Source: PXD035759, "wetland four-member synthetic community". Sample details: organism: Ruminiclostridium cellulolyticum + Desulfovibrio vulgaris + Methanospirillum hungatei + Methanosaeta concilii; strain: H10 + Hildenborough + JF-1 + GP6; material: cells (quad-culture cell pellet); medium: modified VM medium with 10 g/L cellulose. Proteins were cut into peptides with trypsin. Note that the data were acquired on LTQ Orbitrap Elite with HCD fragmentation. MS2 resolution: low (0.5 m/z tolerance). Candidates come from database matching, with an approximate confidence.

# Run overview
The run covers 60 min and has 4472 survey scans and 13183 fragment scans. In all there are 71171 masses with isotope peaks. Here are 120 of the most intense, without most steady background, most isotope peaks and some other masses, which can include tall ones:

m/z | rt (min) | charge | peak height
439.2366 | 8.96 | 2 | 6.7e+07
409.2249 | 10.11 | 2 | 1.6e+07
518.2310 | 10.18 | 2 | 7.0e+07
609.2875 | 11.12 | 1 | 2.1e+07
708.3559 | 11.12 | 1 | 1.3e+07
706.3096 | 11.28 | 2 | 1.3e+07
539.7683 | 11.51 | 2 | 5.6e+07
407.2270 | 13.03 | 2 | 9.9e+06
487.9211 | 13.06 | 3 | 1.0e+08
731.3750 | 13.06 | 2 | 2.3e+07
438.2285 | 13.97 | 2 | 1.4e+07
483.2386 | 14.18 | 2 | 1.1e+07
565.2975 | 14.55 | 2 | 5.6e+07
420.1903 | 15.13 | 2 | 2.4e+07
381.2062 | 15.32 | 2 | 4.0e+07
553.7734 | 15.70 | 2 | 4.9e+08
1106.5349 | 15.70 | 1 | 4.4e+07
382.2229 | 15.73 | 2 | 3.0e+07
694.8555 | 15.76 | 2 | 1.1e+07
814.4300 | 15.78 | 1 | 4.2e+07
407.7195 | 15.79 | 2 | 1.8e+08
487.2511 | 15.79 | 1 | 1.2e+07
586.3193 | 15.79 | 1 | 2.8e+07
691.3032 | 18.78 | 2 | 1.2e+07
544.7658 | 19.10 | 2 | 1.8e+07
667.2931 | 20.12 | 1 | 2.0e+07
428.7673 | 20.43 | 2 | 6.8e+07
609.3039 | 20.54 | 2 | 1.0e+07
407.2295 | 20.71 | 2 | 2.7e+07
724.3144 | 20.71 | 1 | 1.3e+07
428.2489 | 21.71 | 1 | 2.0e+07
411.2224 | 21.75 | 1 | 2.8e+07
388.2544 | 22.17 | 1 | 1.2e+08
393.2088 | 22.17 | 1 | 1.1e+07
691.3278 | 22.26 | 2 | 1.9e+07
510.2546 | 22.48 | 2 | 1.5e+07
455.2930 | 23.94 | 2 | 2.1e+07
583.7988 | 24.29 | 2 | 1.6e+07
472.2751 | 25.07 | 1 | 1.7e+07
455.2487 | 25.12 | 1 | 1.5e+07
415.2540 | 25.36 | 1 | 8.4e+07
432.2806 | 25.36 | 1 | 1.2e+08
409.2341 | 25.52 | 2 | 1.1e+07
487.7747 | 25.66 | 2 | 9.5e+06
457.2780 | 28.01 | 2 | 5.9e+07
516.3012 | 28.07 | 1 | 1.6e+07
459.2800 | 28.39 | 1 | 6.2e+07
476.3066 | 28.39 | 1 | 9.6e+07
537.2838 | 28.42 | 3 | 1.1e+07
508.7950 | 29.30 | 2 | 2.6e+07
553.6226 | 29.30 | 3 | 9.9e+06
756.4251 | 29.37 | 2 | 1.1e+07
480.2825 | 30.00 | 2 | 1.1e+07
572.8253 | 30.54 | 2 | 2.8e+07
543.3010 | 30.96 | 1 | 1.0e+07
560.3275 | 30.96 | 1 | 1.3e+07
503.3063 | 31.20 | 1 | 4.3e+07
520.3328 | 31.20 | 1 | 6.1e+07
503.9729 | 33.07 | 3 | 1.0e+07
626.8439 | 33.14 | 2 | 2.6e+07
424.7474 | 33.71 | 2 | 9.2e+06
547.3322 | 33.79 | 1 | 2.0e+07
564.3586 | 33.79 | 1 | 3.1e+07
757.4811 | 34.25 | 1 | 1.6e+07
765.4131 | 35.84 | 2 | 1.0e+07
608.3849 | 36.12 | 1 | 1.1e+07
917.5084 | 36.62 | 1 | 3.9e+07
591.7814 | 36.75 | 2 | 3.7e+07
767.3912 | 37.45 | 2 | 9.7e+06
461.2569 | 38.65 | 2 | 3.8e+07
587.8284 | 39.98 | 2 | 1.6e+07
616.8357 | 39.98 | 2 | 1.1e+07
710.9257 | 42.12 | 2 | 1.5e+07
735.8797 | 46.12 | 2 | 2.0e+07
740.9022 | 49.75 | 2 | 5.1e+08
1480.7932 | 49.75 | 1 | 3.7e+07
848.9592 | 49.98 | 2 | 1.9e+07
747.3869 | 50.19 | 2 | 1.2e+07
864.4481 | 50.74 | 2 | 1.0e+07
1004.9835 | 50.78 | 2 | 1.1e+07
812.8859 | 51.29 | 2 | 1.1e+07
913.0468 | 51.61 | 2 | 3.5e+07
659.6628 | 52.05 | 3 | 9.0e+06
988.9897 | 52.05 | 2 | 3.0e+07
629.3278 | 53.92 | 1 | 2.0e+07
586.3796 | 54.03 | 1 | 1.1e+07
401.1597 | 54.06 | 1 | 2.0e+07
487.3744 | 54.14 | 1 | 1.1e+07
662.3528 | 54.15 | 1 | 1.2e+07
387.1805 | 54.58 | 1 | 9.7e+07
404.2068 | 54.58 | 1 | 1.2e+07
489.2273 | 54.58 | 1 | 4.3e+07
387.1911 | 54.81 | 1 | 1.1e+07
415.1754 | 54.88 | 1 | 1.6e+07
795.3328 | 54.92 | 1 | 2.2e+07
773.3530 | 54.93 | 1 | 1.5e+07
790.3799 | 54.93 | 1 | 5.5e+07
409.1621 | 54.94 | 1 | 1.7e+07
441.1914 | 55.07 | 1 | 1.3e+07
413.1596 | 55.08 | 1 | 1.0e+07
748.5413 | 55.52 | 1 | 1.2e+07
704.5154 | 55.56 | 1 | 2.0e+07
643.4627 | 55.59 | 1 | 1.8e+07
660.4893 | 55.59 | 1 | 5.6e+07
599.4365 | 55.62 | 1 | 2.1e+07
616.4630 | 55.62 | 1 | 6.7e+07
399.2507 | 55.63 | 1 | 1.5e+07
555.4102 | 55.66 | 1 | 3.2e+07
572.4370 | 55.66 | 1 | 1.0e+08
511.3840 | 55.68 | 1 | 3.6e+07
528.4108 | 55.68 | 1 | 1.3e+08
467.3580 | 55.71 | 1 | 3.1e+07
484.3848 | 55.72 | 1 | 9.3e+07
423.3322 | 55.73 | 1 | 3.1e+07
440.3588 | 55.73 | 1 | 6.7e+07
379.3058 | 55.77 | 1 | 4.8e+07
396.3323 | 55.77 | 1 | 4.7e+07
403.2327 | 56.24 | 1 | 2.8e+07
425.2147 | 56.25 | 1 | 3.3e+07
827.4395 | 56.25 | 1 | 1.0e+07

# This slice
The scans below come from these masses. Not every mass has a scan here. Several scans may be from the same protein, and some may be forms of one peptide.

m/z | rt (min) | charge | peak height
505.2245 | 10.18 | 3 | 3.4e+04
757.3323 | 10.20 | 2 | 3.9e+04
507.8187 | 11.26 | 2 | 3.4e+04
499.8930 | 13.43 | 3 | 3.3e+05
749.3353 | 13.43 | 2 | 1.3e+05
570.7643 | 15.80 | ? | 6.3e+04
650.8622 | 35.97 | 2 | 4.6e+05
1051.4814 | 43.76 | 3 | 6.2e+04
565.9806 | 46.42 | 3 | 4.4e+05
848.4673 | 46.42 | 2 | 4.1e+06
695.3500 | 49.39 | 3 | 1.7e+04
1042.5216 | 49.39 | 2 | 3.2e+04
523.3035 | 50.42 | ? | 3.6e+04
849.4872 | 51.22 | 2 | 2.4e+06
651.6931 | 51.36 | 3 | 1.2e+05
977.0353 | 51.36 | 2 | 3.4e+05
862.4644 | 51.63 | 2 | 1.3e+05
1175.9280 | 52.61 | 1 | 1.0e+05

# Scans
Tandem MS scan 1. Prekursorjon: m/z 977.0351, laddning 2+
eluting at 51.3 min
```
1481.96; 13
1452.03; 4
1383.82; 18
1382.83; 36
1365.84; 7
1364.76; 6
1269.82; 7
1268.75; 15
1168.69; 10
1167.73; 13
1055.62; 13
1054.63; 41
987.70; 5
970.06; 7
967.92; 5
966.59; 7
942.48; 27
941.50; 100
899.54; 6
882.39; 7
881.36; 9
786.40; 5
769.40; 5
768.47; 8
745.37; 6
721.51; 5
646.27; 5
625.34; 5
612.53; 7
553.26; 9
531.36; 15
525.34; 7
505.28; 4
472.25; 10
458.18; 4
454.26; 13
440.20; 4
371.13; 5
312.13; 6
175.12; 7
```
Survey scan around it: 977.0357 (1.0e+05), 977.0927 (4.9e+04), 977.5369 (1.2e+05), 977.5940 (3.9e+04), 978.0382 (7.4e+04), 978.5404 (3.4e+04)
Best match: AAIDTVNTLLPVVDNLER
Match confidence: near certain, 99%
From: Protein GrpE (grpE, B8I306)
Marked peaks:
```
1481.96; 13 (y13)
1452.03; 4 (unknown)
1383.82; 18 (y12 iso1)
1382.83; 36 (y12)
1365.84; 7 (y12-NH3)
1364.76; 6 (y12-H2O)
1269.82; 7 (y11 iso1)
1268.75; 15 (y11)
1168.69; 10 (y10 iso1)
1167.73; 13 (y10)
1055.62; 13 (y9 iso1)
1054.63; 41 (y9)
987.70; 5 (unknown)
970.06; 7 (unknown)
967.92; 5 (unknown)
966.59; 7 (unknown)
942.48; 27 (y8 iso1)
941.50; 100 (y8)
899.54; 6 (b9)
882.39; 7 (unknown)
881.36; 9 (unknown)
786.40; 5 (b8)
769.40; 5 (unknown)
768.47; 8 (b8-H2O)
745.37; 6 (y6)
721.51; 5 (unknown)
646.27; 5 (y5)
625.34; 5 (unknown)
612.53; 7 (unknown)
553.26; 9 (b6-H2O)
531.36; 15 (y4)
525.34; 7 (unknown)
505.28; 4 (unknown)
472.25; 10 (b5)
458.18; 4 (unknown)
454.26; 13 (b5-H2O)
440.20; 4 (unknown)
371.13; 5 (b4)
312.13; 6 (unknown)
175.12; 7 (y1)
```

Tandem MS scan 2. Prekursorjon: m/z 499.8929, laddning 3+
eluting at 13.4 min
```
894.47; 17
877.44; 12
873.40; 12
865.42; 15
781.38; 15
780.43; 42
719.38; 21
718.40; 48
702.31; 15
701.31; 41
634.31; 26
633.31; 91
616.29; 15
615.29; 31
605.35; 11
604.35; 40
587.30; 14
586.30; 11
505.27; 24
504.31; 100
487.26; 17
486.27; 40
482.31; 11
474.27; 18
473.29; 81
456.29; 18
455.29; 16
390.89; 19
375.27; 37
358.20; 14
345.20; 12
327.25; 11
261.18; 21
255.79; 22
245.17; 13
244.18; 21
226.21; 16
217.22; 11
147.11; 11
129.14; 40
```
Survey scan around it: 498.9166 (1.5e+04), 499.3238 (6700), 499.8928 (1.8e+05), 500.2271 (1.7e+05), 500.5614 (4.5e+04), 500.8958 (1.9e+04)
Best match: KTNEMNFEENNK
Match confidence: near certain, 99%
From: Protein GrpE (grpE, B8I306)
Marked peaks:
```
894.47; 17 (y7)
877.44; 12 (y7-NH3)
873.40; 12 (unknown)
865.42; 15 (b7)
781.38; 15 (y6 iso1)
780.43; 42 (y6)
719.38; 21 (b6 iso1)
718.40; 48 (b6)
702.31; 15 (unknown)
701.31; 41 (unknown)
634.31; 26 (y5 iso1)
633.31; 91 (y5)
616.29; 15 (unknown)
615.29; 31 (unknown)
605.35; 11 (b5 iso1)
604.35; 40 (b5)
587.30; 14 (b5-NH3)
586.30; 11 (b5-H2O)
505.27; 24 (y4 iso1)
504.31; 100 (y4)
487.26; 17 (unknown)
486.27; 40 (y4-H2O)
482.31; 11 (unknown)
474.27; 18 (b4 iso1)
473.29; 81 (b4)
456.29; 18 (b4-NH3)
455.29; 16 (b4-H2O)
390.89; 19 (y6²⁺)
375.27; 37 (y3)
358.20; 14 (y3-NH3)
345.20; 12 (unknown)
327.25; 11 (b3-NH3)
261.18; 21 (y2)
255.79; 22 (unknown)
245.17; 13 (unknown)
244.18; 21 (y2-NH3)
226.21; 16 (unknown)
217.22; 11 (unknown)
147.11; 11 (y1)
129.14; 40 (y1-H2O)
```

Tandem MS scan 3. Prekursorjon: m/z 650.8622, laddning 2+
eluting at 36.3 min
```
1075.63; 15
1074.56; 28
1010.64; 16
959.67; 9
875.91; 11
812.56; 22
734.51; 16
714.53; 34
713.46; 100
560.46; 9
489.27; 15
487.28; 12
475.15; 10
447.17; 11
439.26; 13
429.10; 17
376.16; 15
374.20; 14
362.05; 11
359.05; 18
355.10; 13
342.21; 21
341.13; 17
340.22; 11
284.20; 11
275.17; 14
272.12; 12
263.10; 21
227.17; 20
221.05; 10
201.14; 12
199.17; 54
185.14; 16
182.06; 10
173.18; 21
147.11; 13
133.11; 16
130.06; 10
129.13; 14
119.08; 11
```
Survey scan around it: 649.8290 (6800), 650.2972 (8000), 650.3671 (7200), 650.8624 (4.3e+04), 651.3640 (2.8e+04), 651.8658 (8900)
Best match: ILDM[Oxidation]VPELVQK
Match confidence: near certain, 99%
From: Sporulation protein YtfJ (Ccel_1744, B8I2V2)
Marked peaks:
```
1075.63; 15 (y9 iso1)
1074.56; 28 (y9)
1010.64; 16 (unknown)
959.67; 9 (y8)
875.91; 11 (unknown)
812.56; 22 (y7)
734.51; 16 (unknown)
714.53; 34 (y6 iso1)
713.46; 100 (y6)
560.46; 9 (unknown)
489.27; 15 (b4)
487.28; 12 (y4)
475.15; 10 (unknown)
447.17; 11 (unknown)
439.26; 13 (unknown)
429.10; 17 (unknown)
376.16; 15 (unknown)
374.20; 14 (y3)
362.05; 11 (unknown)
359.05; 18 (unknown)
355.10; 13 (unknown)
342.21; 21 (b3)
341.13; 17 (unknown)
340.22; 11 (unknown)
284.20; 11 (unknown)
275.17; 14 (y2)
272.12; 12 (unknown)
263.10; 21 (unknown)
227.17; 20 (b2)
221.05; 10 (unknown)
201.14; 12 (unknown)
199.17; 54 (a2)
185.14; 16 (unknown)
182.06; 10 (unknown)
173.18; 21 (unknown)
147.11; 13 (y1)
133.11; 16 (unknown)
130.06; 10 (unknown)
129.13; 14 (y1-H2O)
119.08; 11 (unknown)
```

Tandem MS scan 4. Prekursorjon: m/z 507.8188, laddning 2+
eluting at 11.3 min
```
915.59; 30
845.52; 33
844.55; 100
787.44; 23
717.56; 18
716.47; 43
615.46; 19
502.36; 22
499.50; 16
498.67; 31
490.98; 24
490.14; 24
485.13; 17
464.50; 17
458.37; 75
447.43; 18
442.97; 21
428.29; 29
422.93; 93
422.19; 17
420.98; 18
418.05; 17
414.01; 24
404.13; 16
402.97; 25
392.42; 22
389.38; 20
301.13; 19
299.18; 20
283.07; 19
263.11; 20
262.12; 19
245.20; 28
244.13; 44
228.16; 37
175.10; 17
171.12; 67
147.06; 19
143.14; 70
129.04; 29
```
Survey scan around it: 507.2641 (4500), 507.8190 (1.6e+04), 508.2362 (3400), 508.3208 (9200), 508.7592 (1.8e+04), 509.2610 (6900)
Best match: VAGATIIKNK
Match confidence: near certain, 99%
From: L-lactate dehydrogenase (ldh, B8I4H1)
Marked peaks:
```
915.59; 30 (y9)
845.52; 33 (y8 iso1)
844.55; 100 (y8)
787.44; 23 (y7)
717.56; 18 (y6 iso1)
716.47; 43 (y6)
615.46; 19 (y5)
502.36; 22 (y4)
499.50; 16 (unknown)
498.67; 31 (parent-H2O²⁺)
490.98; 24 (unknown)
490.14; 24 (unknown)
485.13; 17 (unknown)
464.50; 17 (unknown)
458.37; 75 (y9²⁺)
447.43; 18 (unknown)
442.97; 21 (unknown)
428.29; 29 (unknown)
422.93; 93 (y8²⁺)
422.19; 17 (unknown)
420.98; 18 (unknown)
418.05; 17 (unknown)
414.01; 24 (unknown)
404.13; 16 (unknown)
402.97; 25 (unknown)
392.42; 22 (unknown)
389.38; 20 (y3)
301.13; 19 (unknown)
299.18; 20 (b4)
283.07; 19 (unknown)
263.11; 20 (unknown)
262.12; 19 (unknown)
245.20; 28 (unknown)
244.13; 44 (y2-NH3)
228.16; 37 (b3)
175.10; 17 (unknown)
171.12; 67 (b2)
147.06; 19 (y1)
143.14; 70 (a2)
129.04; 29 (y1-H2O)
```

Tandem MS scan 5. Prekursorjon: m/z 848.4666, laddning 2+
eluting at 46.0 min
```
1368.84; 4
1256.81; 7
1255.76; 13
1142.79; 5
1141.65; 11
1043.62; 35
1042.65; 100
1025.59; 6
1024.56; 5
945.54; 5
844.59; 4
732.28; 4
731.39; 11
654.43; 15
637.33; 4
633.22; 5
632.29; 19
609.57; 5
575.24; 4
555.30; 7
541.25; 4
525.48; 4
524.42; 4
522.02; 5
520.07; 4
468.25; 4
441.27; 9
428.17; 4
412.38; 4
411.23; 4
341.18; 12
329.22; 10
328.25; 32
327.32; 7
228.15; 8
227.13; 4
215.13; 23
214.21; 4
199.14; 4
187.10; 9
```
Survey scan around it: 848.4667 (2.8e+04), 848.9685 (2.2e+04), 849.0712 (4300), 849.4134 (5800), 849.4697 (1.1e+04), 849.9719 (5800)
Best match: DVLLNVPTIVGGNGAEK
Match confidence: near certain, 99%
From: L-lactate dehydrogenase (ldh, B8I4H1)
Marked peaks:
```
1368.84; 4 (y14)
1256.81; 7 (y13 iso1)
1255.76; 13 (y13)
1142.79; 5 (y12 iso1)
1141.65; 11 (y12)
1043.62; 35 (y11 iso1)
1042.65; 100 (y11)
1025.59; 6 (y11-NH3)
1024.56; 5 (y11-H2O)
945.54; 5 (y10)
844.59; 4 (y9)
732.28; 4 (y8 iso1)
731.39; 11 (y8)
654.43; 15 (b6)
637.33; 4 (b6-NH3)
633.22; 5 (y7 iso1)
632.29; 19 (y7)
609.57; 5 (unknown)
575.24; 4 (y6)
555.30; 7 (b5)
541.25; 4 (unknown)
525.48; 4 (unknown)
524.42; 4 (unknown)
522.02; 5 (y11²⁺)
520.07; 4 (unknown)
468.25; 4 (unknown)
441.27; 9 (b4)
428.17; 4 (unknown)
412.38; 4 (unknown)
411.23; 4 (unknown)
341.18; 12 (unknown)
329.22; 10 (unknown)
328.25; 32 (b3)
327.32; 7 (unknown)
228.15; 8 (unknown)
227.13; 4 (unknown)
215.13; 23 (b2)
214.21; 4 (unknown)
199.14; 4 (unknown)
187.10; 9 (a2)
```

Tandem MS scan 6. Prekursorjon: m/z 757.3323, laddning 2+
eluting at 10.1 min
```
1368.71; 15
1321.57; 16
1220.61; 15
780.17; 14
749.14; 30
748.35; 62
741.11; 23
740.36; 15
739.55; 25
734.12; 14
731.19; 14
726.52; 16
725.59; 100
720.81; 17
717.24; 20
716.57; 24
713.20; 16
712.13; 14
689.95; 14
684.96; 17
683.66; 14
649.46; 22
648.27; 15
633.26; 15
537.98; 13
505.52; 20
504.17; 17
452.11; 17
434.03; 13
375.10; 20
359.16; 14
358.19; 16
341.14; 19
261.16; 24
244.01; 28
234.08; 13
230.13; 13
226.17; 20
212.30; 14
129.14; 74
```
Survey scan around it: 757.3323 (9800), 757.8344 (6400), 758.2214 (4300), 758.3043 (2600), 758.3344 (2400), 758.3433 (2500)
Compared with scan 2, this peptide measures about 15.99 Da heavier. Shared peaks include scan 2's y2, y3, y4, y5 and y6. Moved by the same mass: that scan's b6 to 734.12.
Best match: KTNEM[Oxidation]NFEENNK
Match confidence: near certain, 99%
From: Protein GrpE (grpE, B8I306)
Marked peaks:
```
1368.71; 15 (unknown)
1321.57; 16 (unknown)
1220.61; 15 (unknown)
780.17; 14 (y6)
749.14; 30 (unknown)
748.35; 62 (parent-H2O²⁺)
741.11; 23 (unknown)
740.36; 15 (unknown)
739.55; 25 (unknown)
734.12; 14 (b6)
731.19; 14 (unknown)
726.52; 16 (unknown)
725.59; 100 (unknown)
720.81; 17 (unknown)
717.24; 20 (b6-NH3)
716.57; 24 (unknown)
713.20; 16 (unknown)
712.13; 14 (unknown)
689.95; 14 (unknown)
684.96; 17 (unknown)
683.66; 14 (unknown)
649.46; 22 (unknown)
648.27; 15 (unknown)
633.26; 15 (y5)
537.98; 13 (unknown)
505.52; 20 (unknown)
504.17; 17 (y4)
452.11; 17 (unknown)
434.03; 13 (unknown)
375.10; 20 (y3)
359.16; 14 (unknown)
358.19; 16 (y3-NH3)
341.14; 19 (unknown)
261.16; 24 (y2)
244.01; 28 (y2-NH3)
234.08; 13 (unknown)
230.13; 13 (b2)
226.17; 20 (unknown)
212.30; 14 (unknown)
129.14; 74 (y1-H2O)
```

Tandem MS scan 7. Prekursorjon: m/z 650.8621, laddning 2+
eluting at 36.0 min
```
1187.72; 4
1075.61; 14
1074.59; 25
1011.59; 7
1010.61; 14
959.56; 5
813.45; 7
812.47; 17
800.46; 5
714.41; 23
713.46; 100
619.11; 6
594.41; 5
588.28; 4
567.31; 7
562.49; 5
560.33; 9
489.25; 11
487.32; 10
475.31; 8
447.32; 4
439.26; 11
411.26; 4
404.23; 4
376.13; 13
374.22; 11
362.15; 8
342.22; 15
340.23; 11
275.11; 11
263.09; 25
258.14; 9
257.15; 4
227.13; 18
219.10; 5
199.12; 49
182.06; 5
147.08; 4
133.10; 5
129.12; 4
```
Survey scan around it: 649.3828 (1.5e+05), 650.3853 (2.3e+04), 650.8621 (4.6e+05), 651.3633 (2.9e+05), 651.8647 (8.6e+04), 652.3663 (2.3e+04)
The same precursor as scan 3 and at about the same time. The peaks in common include scan 3's y1, y2, y3, y4, y6, y7, y8 and y9.
Best match: ILDM[Oxidation]VPELVQK
Match confidence: near certain, 99%
From: Sporulation protein YtfJ (Ccel_1744, B8I2V2)
Marked peaks:
```
1187.72; 4 (y10)
1075.61; 14 (y9 iso1)
1074.59; 25 (y9)
1011.59; 7 (unknown)
1010.61; 14 (unknown)
959.56; 5 (y8)
813.45; 7 (y7 iso1)
812.47; 17 (y7)
800.46; 5 (unknown)
714.41; 23 (y6 iso1)
713.46; 100 (y6)
619.11; 6 (unknown)
594.41; 5 (y10²⁺)
588.28; 4 (b5)
567.31; 7 (unknown)
562.49; 5 (unknown)
560.33; 9 (a5)
489.25; 11 (b4)
487.32; 10 (y4)
475.31; 8 (unknown)
447.32; 4 (unknown)
439.26; 11 (unknown)
411.26; 4 (unknown)
404.23; 4 (unknown)
376.13; 13 (unknown)
374.22; 11 (y3)
362.15; 8 (unknown)
342.22; 15 (b3)
340.23; 11 (unknown)
275.11; 11 (y2)
263.09; 25 (unknown)
258.14; 9 (y2-NH3)
257.15; 4 (y2-H2O)
227.13; 18 (b2)
219.10; 5 (unknown)
199.12; 49 (a2)
182.06; 5 (unknown)
147.08; 4 (y1)
133.10; 5 (unknown)
129.12; 4 (y1-H2O)
```

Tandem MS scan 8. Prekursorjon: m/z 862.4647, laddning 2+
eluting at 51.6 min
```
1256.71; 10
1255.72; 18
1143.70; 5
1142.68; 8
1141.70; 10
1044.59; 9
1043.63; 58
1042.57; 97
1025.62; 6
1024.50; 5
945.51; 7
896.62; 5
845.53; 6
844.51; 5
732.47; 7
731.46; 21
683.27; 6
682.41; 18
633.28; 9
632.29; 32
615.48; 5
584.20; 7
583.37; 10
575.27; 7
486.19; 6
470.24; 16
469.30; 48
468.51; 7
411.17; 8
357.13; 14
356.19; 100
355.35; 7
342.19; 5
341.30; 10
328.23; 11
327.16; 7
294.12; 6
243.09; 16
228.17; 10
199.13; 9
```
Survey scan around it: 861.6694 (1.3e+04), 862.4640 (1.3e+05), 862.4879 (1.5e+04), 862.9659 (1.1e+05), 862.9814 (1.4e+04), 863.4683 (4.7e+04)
Relative to scan 5, the neutral mass is about 28.00 Da heavier. Shared peaks include scan 5's y6, y7, y8, y9, y10, y11, y12 and y13. Shifted by that mass: scan 5's b2 to 243.09, b3 to 356.19, b4 to 469.30, b5 to 583.37, b6 to 682.41.
Best match: [Formyl]-DVLLNVPTIVGGNGAEK
Match confidence: very likely, 90%
From: L-lactate dehydrogenase (ldh, B8I4H1)
Marked peaks:
```
1256.71; 10 (y13 iso1)
1255.72; 18 (y13)
1143.70; 5 (unknown)
1142.68; 8 (y12 iso1)
1141.70; 10 (y12)
1044.59; 9 (unknown)
1043.63; 58 (y11 iso1)
1042.57; 97 (y11)
1025.62; 6 (y11-NH3)
1024.50; 5 (y11-H2O)
945.51; 7 (y10)
896.62; 5 (unknown)
845.53; 6 (unknown)
844.51; 5 (y9)
732.47; 7 (y8 iso1)
731.46; 21 (y8)
683.27; 6 (b6 iso1)
682.41; 18 (b6)
633.28; 9 (y7 iso1)
632.29; 32 (y7)
615.48; 5 (unknown)
584.20; 7 (unknown)
583.37; 10 (b5)
575.27; 7 (y6)
486.19; 6 (unknown)
470.24; 16 (b4 iso1)
469.30; 48 (b4)
468.51; 7 (unknown)
411.17; 8 (unknown)
357.13; 14 (b3 iso1)
356.19; 100 (b3)
355.35; 7 (unknown)
342.19; 5 (unknown)
341.30; 10 (unknown)
328.23; 11 (a3)
327.16; 7 (unknown)
294.12; 6 (unknown)
243.09; 16 (b2)
228.17; 10 (unknown)
199.13; 9 (unknown)
```

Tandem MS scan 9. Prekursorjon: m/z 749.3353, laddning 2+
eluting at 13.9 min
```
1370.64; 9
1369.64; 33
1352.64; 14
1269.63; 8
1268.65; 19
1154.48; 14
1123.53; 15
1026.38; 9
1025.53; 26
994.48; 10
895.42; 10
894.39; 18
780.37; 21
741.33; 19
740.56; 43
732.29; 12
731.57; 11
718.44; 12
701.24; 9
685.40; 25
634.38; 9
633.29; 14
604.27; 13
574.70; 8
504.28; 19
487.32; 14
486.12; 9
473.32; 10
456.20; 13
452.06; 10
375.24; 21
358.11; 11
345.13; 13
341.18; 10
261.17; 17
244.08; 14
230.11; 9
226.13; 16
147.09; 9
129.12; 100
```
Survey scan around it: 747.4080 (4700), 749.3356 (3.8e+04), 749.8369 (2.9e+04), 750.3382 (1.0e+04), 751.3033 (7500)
The same neutral mass as scan 2, in a different charge state. The peaks in common include that scan's b6, y1, y2, y3, y4, y5, y6 and y7.
Best match: KTNEMNFEENNK
Match confidence: near certain, 99%
From: Protein GrpE (grpE, B8I306)
Marked peaks:
```
1370.64; 9 (y11 iso1)
1369.64; 33 (y11)
1352.64; 14 (y11-NH3)
1269.63; 8 (y10 iso1)
1268.65; 19 (y10)
1154.48; 14 (y9)
1123.53; 15 (b9)
1026.38; 9 (y8 iso1)
1025.53; 26 (y8)
994.48; 10 (b8)
895.42; 10 (y7 iso1)
894.39; 18 (y7)
780.37; 21 (y6)
741.33; 19 (unknown)
740.56; 43 (parent-H2O²⁺)
732.29; 12 (unknown)
731.57; 11 (unknown)
718.44; 12 (b6)
701.24; 9 (b6-NH3)
685.40; 25 (y11²⁺)
634.38; 9 (unknown)
633.29; 14 (y5)
604.27; 13 (b5)
574.70; 8 (unknown)
504.28; 19 (y4)
487.32; 14 (y4-NH3)
486.12; 9 (unknown)
473.32; 10 (b4)
456.20; 13 (b4-NH3)
452.06; 10 (unknown)
375.24; 21 (y3)
358.11; 11 (y3-NH3)
345.13; 13 (unknown)
341.18; 10 (unknown)
261.17; 17 (y2)
244.08; 14 (y2-NH3)
230.11; 9 (b2)
226.13; 16 (unknown)
147.09; 9 (y1)
129.12; 100 (y1-H2O)
```

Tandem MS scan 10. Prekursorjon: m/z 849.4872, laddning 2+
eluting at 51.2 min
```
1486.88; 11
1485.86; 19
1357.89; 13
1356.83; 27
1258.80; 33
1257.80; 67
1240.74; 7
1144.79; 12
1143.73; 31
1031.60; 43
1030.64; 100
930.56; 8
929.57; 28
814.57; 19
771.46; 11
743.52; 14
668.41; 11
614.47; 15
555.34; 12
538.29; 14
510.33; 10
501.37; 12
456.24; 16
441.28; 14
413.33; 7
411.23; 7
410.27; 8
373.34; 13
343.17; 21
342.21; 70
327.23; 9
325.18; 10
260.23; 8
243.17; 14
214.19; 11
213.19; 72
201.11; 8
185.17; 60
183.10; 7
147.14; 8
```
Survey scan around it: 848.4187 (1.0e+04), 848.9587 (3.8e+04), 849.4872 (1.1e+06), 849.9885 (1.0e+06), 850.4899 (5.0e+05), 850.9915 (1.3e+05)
Best match: VLEVNITDAELQLLK
Match confidence: near certain, 99%
From: L-lactate dehydrogenase (ldh, B8I4H1)
Marked peaks:
```
1486.88; 11 (y13 iso1)
1485.86; 19 (y13)
1357.89; 13 (y12 iso1)
1356.83; 27 (y12)
1258.80; 33 (y11 iso1)
1257.80; 67 (y11)
1240.74; 7 (y11-NH3)
1144.79; 12 (y10 iso1)
1143.73; 31 (y10)
1031.60; 43 (y9 iso1)
1030.64; 100 (y9)
930.56; 8 (y8 iso1)
929.57; 28 (y8)
814.57; 19 (y7)
771.46; 11 (unknown)
743.52; 14 (y6)
668.41; 11 (b6)
614.47; 15 (y5)
555.34; 12 (b5)
538.29; 14 (b5-NH3)
510.33; 10 (unknown)
501.37; 12 (y4)
456.24; 16 (unknown)
441.28; 14 (b4)
413.33; 7 (a4)
411.23; 7 (unknown)
410.27; 8 (unknown)
373.34; 13 (y3)
343.17; 21 (unknown)
342.21; 70 (b3)
327.23; 9 (unknown)
325.18; 10 (b3-NH3)
260.23; 8 (y2)
243.17; 14 (y2-NH3)
214.19; 11 (unknown)
213.19; 72 (b2)
201.11; 8 (unknown)
185.17; 60 (a2)
183.10; 7 (unknown)
147.14; 8 (y1)
```

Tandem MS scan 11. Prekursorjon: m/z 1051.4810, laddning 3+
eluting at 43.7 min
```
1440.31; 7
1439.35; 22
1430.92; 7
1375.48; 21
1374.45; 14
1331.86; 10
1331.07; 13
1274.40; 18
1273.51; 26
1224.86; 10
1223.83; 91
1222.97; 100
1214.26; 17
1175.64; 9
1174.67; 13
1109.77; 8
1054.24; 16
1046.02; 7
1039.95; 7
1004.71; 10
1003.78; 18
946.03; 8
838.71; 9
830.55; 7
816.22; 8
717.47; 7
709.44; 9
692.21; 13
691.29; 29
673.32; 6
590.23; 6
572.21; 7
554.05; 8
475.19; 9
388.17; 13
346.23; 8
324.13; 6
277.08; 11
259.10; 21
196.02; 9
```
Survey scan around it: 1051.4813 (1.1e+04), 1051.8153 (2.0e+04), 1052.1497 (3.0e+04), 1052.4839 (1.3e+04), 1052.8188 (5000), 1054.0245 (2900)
Best match: EM[Oxidation]ESDTPEIVDSQGDETVNTEIEELKAK
Match confidence: very likely, 90%
From: Protein GrpE (grpE, B8I306)
Marked peaks:
```
1440.31; 7 (unknown)
1439.35; 22 (unknown)
1430.92; 7 (unknown)
1375.48; 21 (unknown)
1374.45; 14 (y25²⁺)
1331.86; 10 (unknown)
1331.07; 13 (y24²⁺)
1274.40; 18 (unknown)
1273.51; 26 (y11 or y23²⁺)
1224.86; 10 (unknown)
1223.83; 91 (unknown)
1222.97; 100 (y22²⁺)
1214.26; 17 (unknown)
1175.64; 9 (y10 iso1)
1174.67; 13 (y10)
1109.77; 8 (y20²⁺)
1054.24; 16 (unknown)
1046.02; 7 (unknown)
1039.95; 7 (unknown)
1004.71; 10 (unknown)
1003.78; 18 (y18²⁺)
946.03; 8 (y17²⁺)
838.71; 9 (y15²⁺)
830.55; 7 (y7)
816.22; 8 (b15-H2O²⁺)
717.47; 7 (y6)
709.44; 9 (b6)
692.21; 13 (b6-H2O iso1)
691.29; 29 (b6-H2O)
673.32; 6 (unknown)
590.23; 6 (b5-H2O)
572.21; 7 (unknown)
554.05; 8 (unknown)
475.19; 9 (b4-H2O)
388.17; 13 (b3-H2O)
346.23; 8 (y3)
324.13; 6 (unknown)
277.08; 11 (b2)
259.10; 21 (b2-H2O)
196.02; 9 (unknown)
```

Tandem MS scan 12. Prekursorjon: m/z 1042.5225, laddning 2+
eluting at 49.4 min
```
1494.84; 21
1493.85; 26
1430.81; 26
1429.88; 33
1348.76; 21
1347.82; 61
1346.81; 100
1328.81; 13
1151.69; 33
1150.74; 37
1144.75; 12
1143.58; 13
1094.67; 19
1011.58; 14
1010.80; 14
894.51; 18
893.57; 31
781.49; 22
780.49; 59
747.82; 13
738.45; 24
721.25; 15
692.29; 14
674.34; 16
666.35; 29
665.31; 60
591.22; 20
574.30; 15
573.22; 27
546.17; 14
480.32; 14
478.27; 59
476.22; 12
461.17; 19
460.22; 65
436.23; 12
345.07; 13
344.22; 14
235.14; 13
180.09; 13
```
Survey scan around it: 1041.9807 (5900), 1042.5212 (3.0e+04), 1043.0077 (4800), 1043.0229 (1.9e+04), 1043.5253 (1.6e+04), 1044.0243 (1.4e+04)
Best match: DFNTIM[Oxidation]PVGTVLDGQYGLK
Match confidence: very likely, 90%
From: L-lactate dehydrogenase (ldh, B8I4H1)
Marked peaks:
```
1494.84; 21 (y14 iso1)
1493.85; 26 (y14)
1430.81; 26 (unknown)
1429.88; 33 (unknown)
1348.76; 21 (unknown)
1347.82; 61 (y13 iso1)
1346.81; 100 (y13)
1328.81; 13 (y13-H2O)
1151.69; 33 (y11 iso1)
1150.74; 37 (y11)
1144.75; 12 (unknown)
1143.58; 13 (unknown)
1094.67; 19 (unknown)
1011.58; 14 (unknown)
1010.80; 14 (unknown)
894.51; 18 (y8 iso1)
893.57; 31 (y8)
781.49; 22 (y7 iso1)
780.49; 59 (y7)
747.82; 13 (unknown)
738.45; 24 (b6)
721.25; 15 (b6-NH3)
692.29; 14 (unknown)
674.34; 16 (unknown)
666.35; 29 (y6 iso1)
665.31; 60 (y6)
591.22; 20 (b5)
574.30; 15 (unknown)
573.22; 27 (b5-H2O)
546.17; 14 (unknown)
480.32; 14 (y4)
478.27; 59 (b4)
476.22; 12 (unknown)
461.17; 19 (unknown)
460.22; 65 (b4-H2O)
436.23; 12 (unknown)
345.07; 13 (unknown)
344.22; 14 (unknown)
235.14; 13 (a2)
180.09; 13 (unknown)
```

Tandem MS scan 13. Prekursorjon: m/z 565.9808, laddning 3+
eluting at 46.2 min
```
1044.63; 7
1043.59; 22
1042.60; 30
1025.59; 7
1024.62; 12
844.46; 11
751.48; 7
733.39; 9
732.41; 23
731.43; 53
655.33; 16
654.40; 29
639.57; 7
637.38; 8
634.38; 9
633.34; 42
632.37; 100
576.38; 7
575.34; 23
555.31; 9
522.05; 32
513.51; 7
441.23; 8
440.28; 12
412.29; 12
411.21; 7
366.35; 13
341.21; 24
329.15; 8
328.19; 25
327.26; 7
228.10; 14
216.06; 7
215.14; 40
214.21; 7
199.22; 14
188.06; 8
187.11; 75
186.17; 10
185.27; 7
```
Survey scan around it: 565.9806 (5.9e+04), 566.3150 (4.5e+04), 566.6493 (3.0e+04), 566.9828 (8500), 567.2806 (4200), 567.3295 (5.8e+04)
The same neutral mass as scan 5, at another charge and at about the same time. Shared peaks include that scan's b5, b6, y6, y7, y8, y9, y11 and y11²⁺.
Best match: DVLLNVPTIVGGNGAEK
Match confidence: near certain, 99%
From: L-lactate dehydrogenase (ldh, B8I4H1)
Marked peaks:
```
1044.63; 7 (unknown)
1043.59; 22 (y11 iso1)
1042.60; 30 (y11)
1025.59; 7 (unknown)
1024.62; 12 (y11-H2O)
844.46; 11 (y9)
751.48; 7 (b7)
733.39; 9 (unknown)
732.41; 23 (y8 iso1)
731.43; 53 (y8)
655.33; 16 (b6 iso1)
654.40; 29 (b6)
639.57; 7 (unknown)
637.38; 8 (b6-NH3)
634.38; 9 (unknown)
633.34; 42 (y7 iso1)
632.37; 100 (y7)
576.38; 7 (y6 iso1)
575.34; 23 (y6)
555.31; 9 (b5)
522.05; 32 (y11²⁺)
513.51; 7 (unknown)
441.23; 8 (unknown)
440.28; 12 (unknown)
412.29; 12 (unknown)
411.21; 7 (unknown)
366.35; 13 (y8²⁺)
341.21; 24 (unknown)
329.15; 8 (unknown)
328.19; 25 (b3)
327.26; 7 (unknown)
228.10; 14 (unknown)
216.06; 7 (unknown)
215.14; 40 (b2)
214.21; 7 (unknown)
199.22; 14 (unknown)
188.06; 8 (unknown)
187.11; 75 (a2)
186.17; 10 (unknown)
185.27; 7 (unknown)
```

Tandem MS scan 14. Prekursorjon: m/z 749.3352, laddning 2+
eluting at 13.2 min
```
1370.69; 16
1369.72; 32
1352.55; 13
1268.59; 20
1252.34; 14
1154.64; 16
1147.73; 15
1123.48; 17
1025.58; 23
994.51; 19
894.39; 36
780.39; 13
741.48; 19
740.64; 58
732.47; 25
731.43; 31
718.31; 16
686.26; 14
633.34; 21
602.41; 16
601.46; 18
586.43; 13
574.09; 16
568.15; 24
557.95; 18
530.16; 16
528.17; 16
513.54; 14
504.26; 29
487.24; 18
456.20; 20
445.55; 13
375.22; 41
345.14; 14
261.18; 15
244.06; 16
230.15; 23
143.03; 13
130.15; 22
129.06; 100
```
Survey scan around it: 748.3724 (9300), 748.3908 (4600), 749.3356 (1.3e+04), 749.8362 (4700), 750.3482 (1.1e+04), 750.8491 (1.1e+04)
The same precursor as scan 9. Recurring here: scan 9's y4, y5, y6, y7, y8, y9, y10 and y11.
Best match: KTNEMNFEENNK
Match confidence: near certain, 99%
From: Protein GrpE (grpE, B8I306)
Marked peaks:
```
1370.69; 16 (y11 iso1)
1369.72; 32 (y11)
1352.55; 13 (y11-NH3)
1268.59; 20 (y10)
1252.34; 14 (unknown)
1154.64; 16 (y9)
1147.73; 15 (unknown)
1123.48; 17 (b9)
1025.58; 23 (y8)
994.51; 19 (b8)
894.39; 36 (y7)
780.39; 13 (y6)
741.48; 19 (unknown)
740.64; 58 (parent-H2O²⁺)
732.47; 25 (unknown)
731.43; 31 (unknown)
718.31; 16 (b6)
686.26; 14 (unknown)
633.34; 21 (y5)
602.41; 16 (unknown)
601.46; 18 (unknown)
586.43; 13 (b5-H2O)
574.09; 16 (unknown)
568.15; 24 (unknown)
557.95; 18 (unknown)
530.16; 16 (unknown)
528.17; 16 (unknown)
513.54; 14 (y8²⁺)
504.26; 29 (y4)
487.24; 18 (y4-NH3)
456.20; 20 (b4-NH3)
445.55; 13 (unknown)
375.22; 41 (y3)
345.14; 14 (unknown)
261.18; 15 (y2)
244.06; 16 (unknown)
230.15; 23 (b2)
143.03; 13 (unknown)
130.15; 22 (unknown)
129.06; 100 (y1-H2O)
```

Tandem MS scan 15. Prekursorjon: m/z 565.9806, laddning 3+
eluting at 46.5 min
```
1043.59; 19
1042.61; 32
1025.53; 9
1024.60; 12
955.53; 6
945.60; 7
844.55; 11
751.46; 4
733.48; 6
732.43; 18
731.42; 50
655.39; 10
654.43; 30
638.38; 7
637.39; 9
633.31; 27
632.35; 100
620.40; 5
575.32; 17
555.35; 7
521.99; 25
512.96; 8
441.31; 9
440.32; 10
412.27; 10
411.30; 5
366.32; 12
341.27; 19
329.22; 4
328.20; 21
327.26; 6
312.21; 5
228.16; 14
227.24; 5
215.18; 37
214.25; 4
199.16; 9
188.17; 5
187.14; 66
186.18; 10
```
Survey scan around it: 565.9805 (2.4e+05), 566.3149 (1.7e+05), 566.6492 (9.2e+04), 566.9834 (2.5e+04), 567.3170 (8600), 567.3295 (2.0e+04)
The same precursor as scan 13 and at about the same time. The peaks in common include scan 13's b7, y6, y7, y8, y8²⁺, y9, y11 and y11²⁺.
Best match: DVLLNVPTIVGGNGAEK
Match confidence: near certain, 99%
From: L-lactate dehydrogenase (ldh, B8I4H1)
Marked peaks:
```
1043.59; 19 (y11 iso1)
1042.61; 32 (y11)
1025.53; 9 (y11-H2O iso1)
1024.60; 12 (y11-H2O)
955.53; 6 (unknown)
945.60; 7 (y10)
844.55; 11 (y9)
751.46; 4 (b7)
733.48; 6 (unknown)
732.43; 18 (y8 iso1)
731.42; 50 (y8)
655.39; 10 (b6 iso1)
654.43; 30 (b6)
638.38; 7 (unknown)
637.39; 9 (b6-NH3)
633.31; 27 (y7 iso1)
632.35; 100 (y7)
620.40; 5 (unknown)
575.32; 17 (y6)
555.35; 7 (b5)
521.99; 25 (y11²⁺)
512.96; 8 (y11-H2O²⁺)
441.31; 9 (unknown)
440.32; 10 (unknown)
412.27; 10 (unknown)
411.30; 5 (unknown)
366.32; 12 (y8²⁺)
341.27; 19 (unknown)
329.22; 4 (unknown)
328.20; 21 (b3)
327.26; 6 (unknown)
312.21; 5 (unknown)
228.16; 14 (unknown)
227.24; 5 (unknown)
215.18; 37 (b2)
214.25; 4 (unknown)
199.16; 9 (unknown)
188.17; 5 (unknown)
187.14; 66 (a2)
186.18; 10 (unknown)
```

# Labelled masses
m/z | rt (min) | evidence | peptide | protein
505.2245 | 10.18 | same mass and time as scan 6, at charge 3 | KTNEM[Oxidation]NFEENNK | grpE
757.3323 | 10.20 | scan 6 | KTNEM[Oxidation]NFEENNK | grpE
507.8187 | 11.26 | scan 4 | VAGATIIKNK | ldh
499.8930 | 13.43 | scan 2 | KTNEMNFEENNK | grpE
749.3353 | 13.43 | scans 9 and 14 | KTNEMNFEENNK | grpE
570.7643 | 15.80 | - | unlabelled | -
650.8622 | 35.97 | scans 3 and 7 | ILDM[Oxidation]VPELVQK | Sporulation protein YtfJ (B8I2V2)
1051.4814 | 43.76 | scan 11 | EM[Oxidation]ESDTPEIVDSQGDETVNTEIEELKAK | grpE
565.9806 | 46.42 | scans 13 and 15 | DVLLNVPTIVGGNGAEK | ldh
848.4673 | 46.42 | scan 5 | DVLLNVPTIVGGNGAEK | ldh
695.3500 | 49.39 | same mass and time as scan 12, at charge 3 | DFNTIM[Oxidation]PVGTVLDGQYGLK | ldh
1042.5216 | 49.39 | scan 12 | DFNTIM[Oxidation]PVGTVLDGQYGLK | ldh
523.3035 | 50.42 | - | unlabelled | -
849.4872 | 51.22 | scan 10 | VLEVNITDAELQLLK | ldh
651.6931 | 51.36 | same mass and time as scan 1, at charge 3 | AAIDTVNTLLPVVDNLER | grpE
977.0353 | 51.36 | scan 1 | AAIDTVNTLLPVVDNLER | grpE
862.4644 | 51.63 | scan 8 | [Formyl]-DVLLNVPTIVGGNGAEK | ldh
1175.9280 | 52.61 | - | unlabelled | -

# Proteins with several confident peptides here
- Scans 1, 2, 6, 9, 11 and 14: 3 peptides of Protein GrpE (grpE, B8I306). These scans cover residues 13-52 and 92-109 of its 197 residues.
- Scans 4, 5, 8, 10, 12, 13 and 15: 4 peptides of L-lactate dehydrogenase (ldh, B8I4H1). These scans cover residues 214-223 and 244-294 of its 310 residues.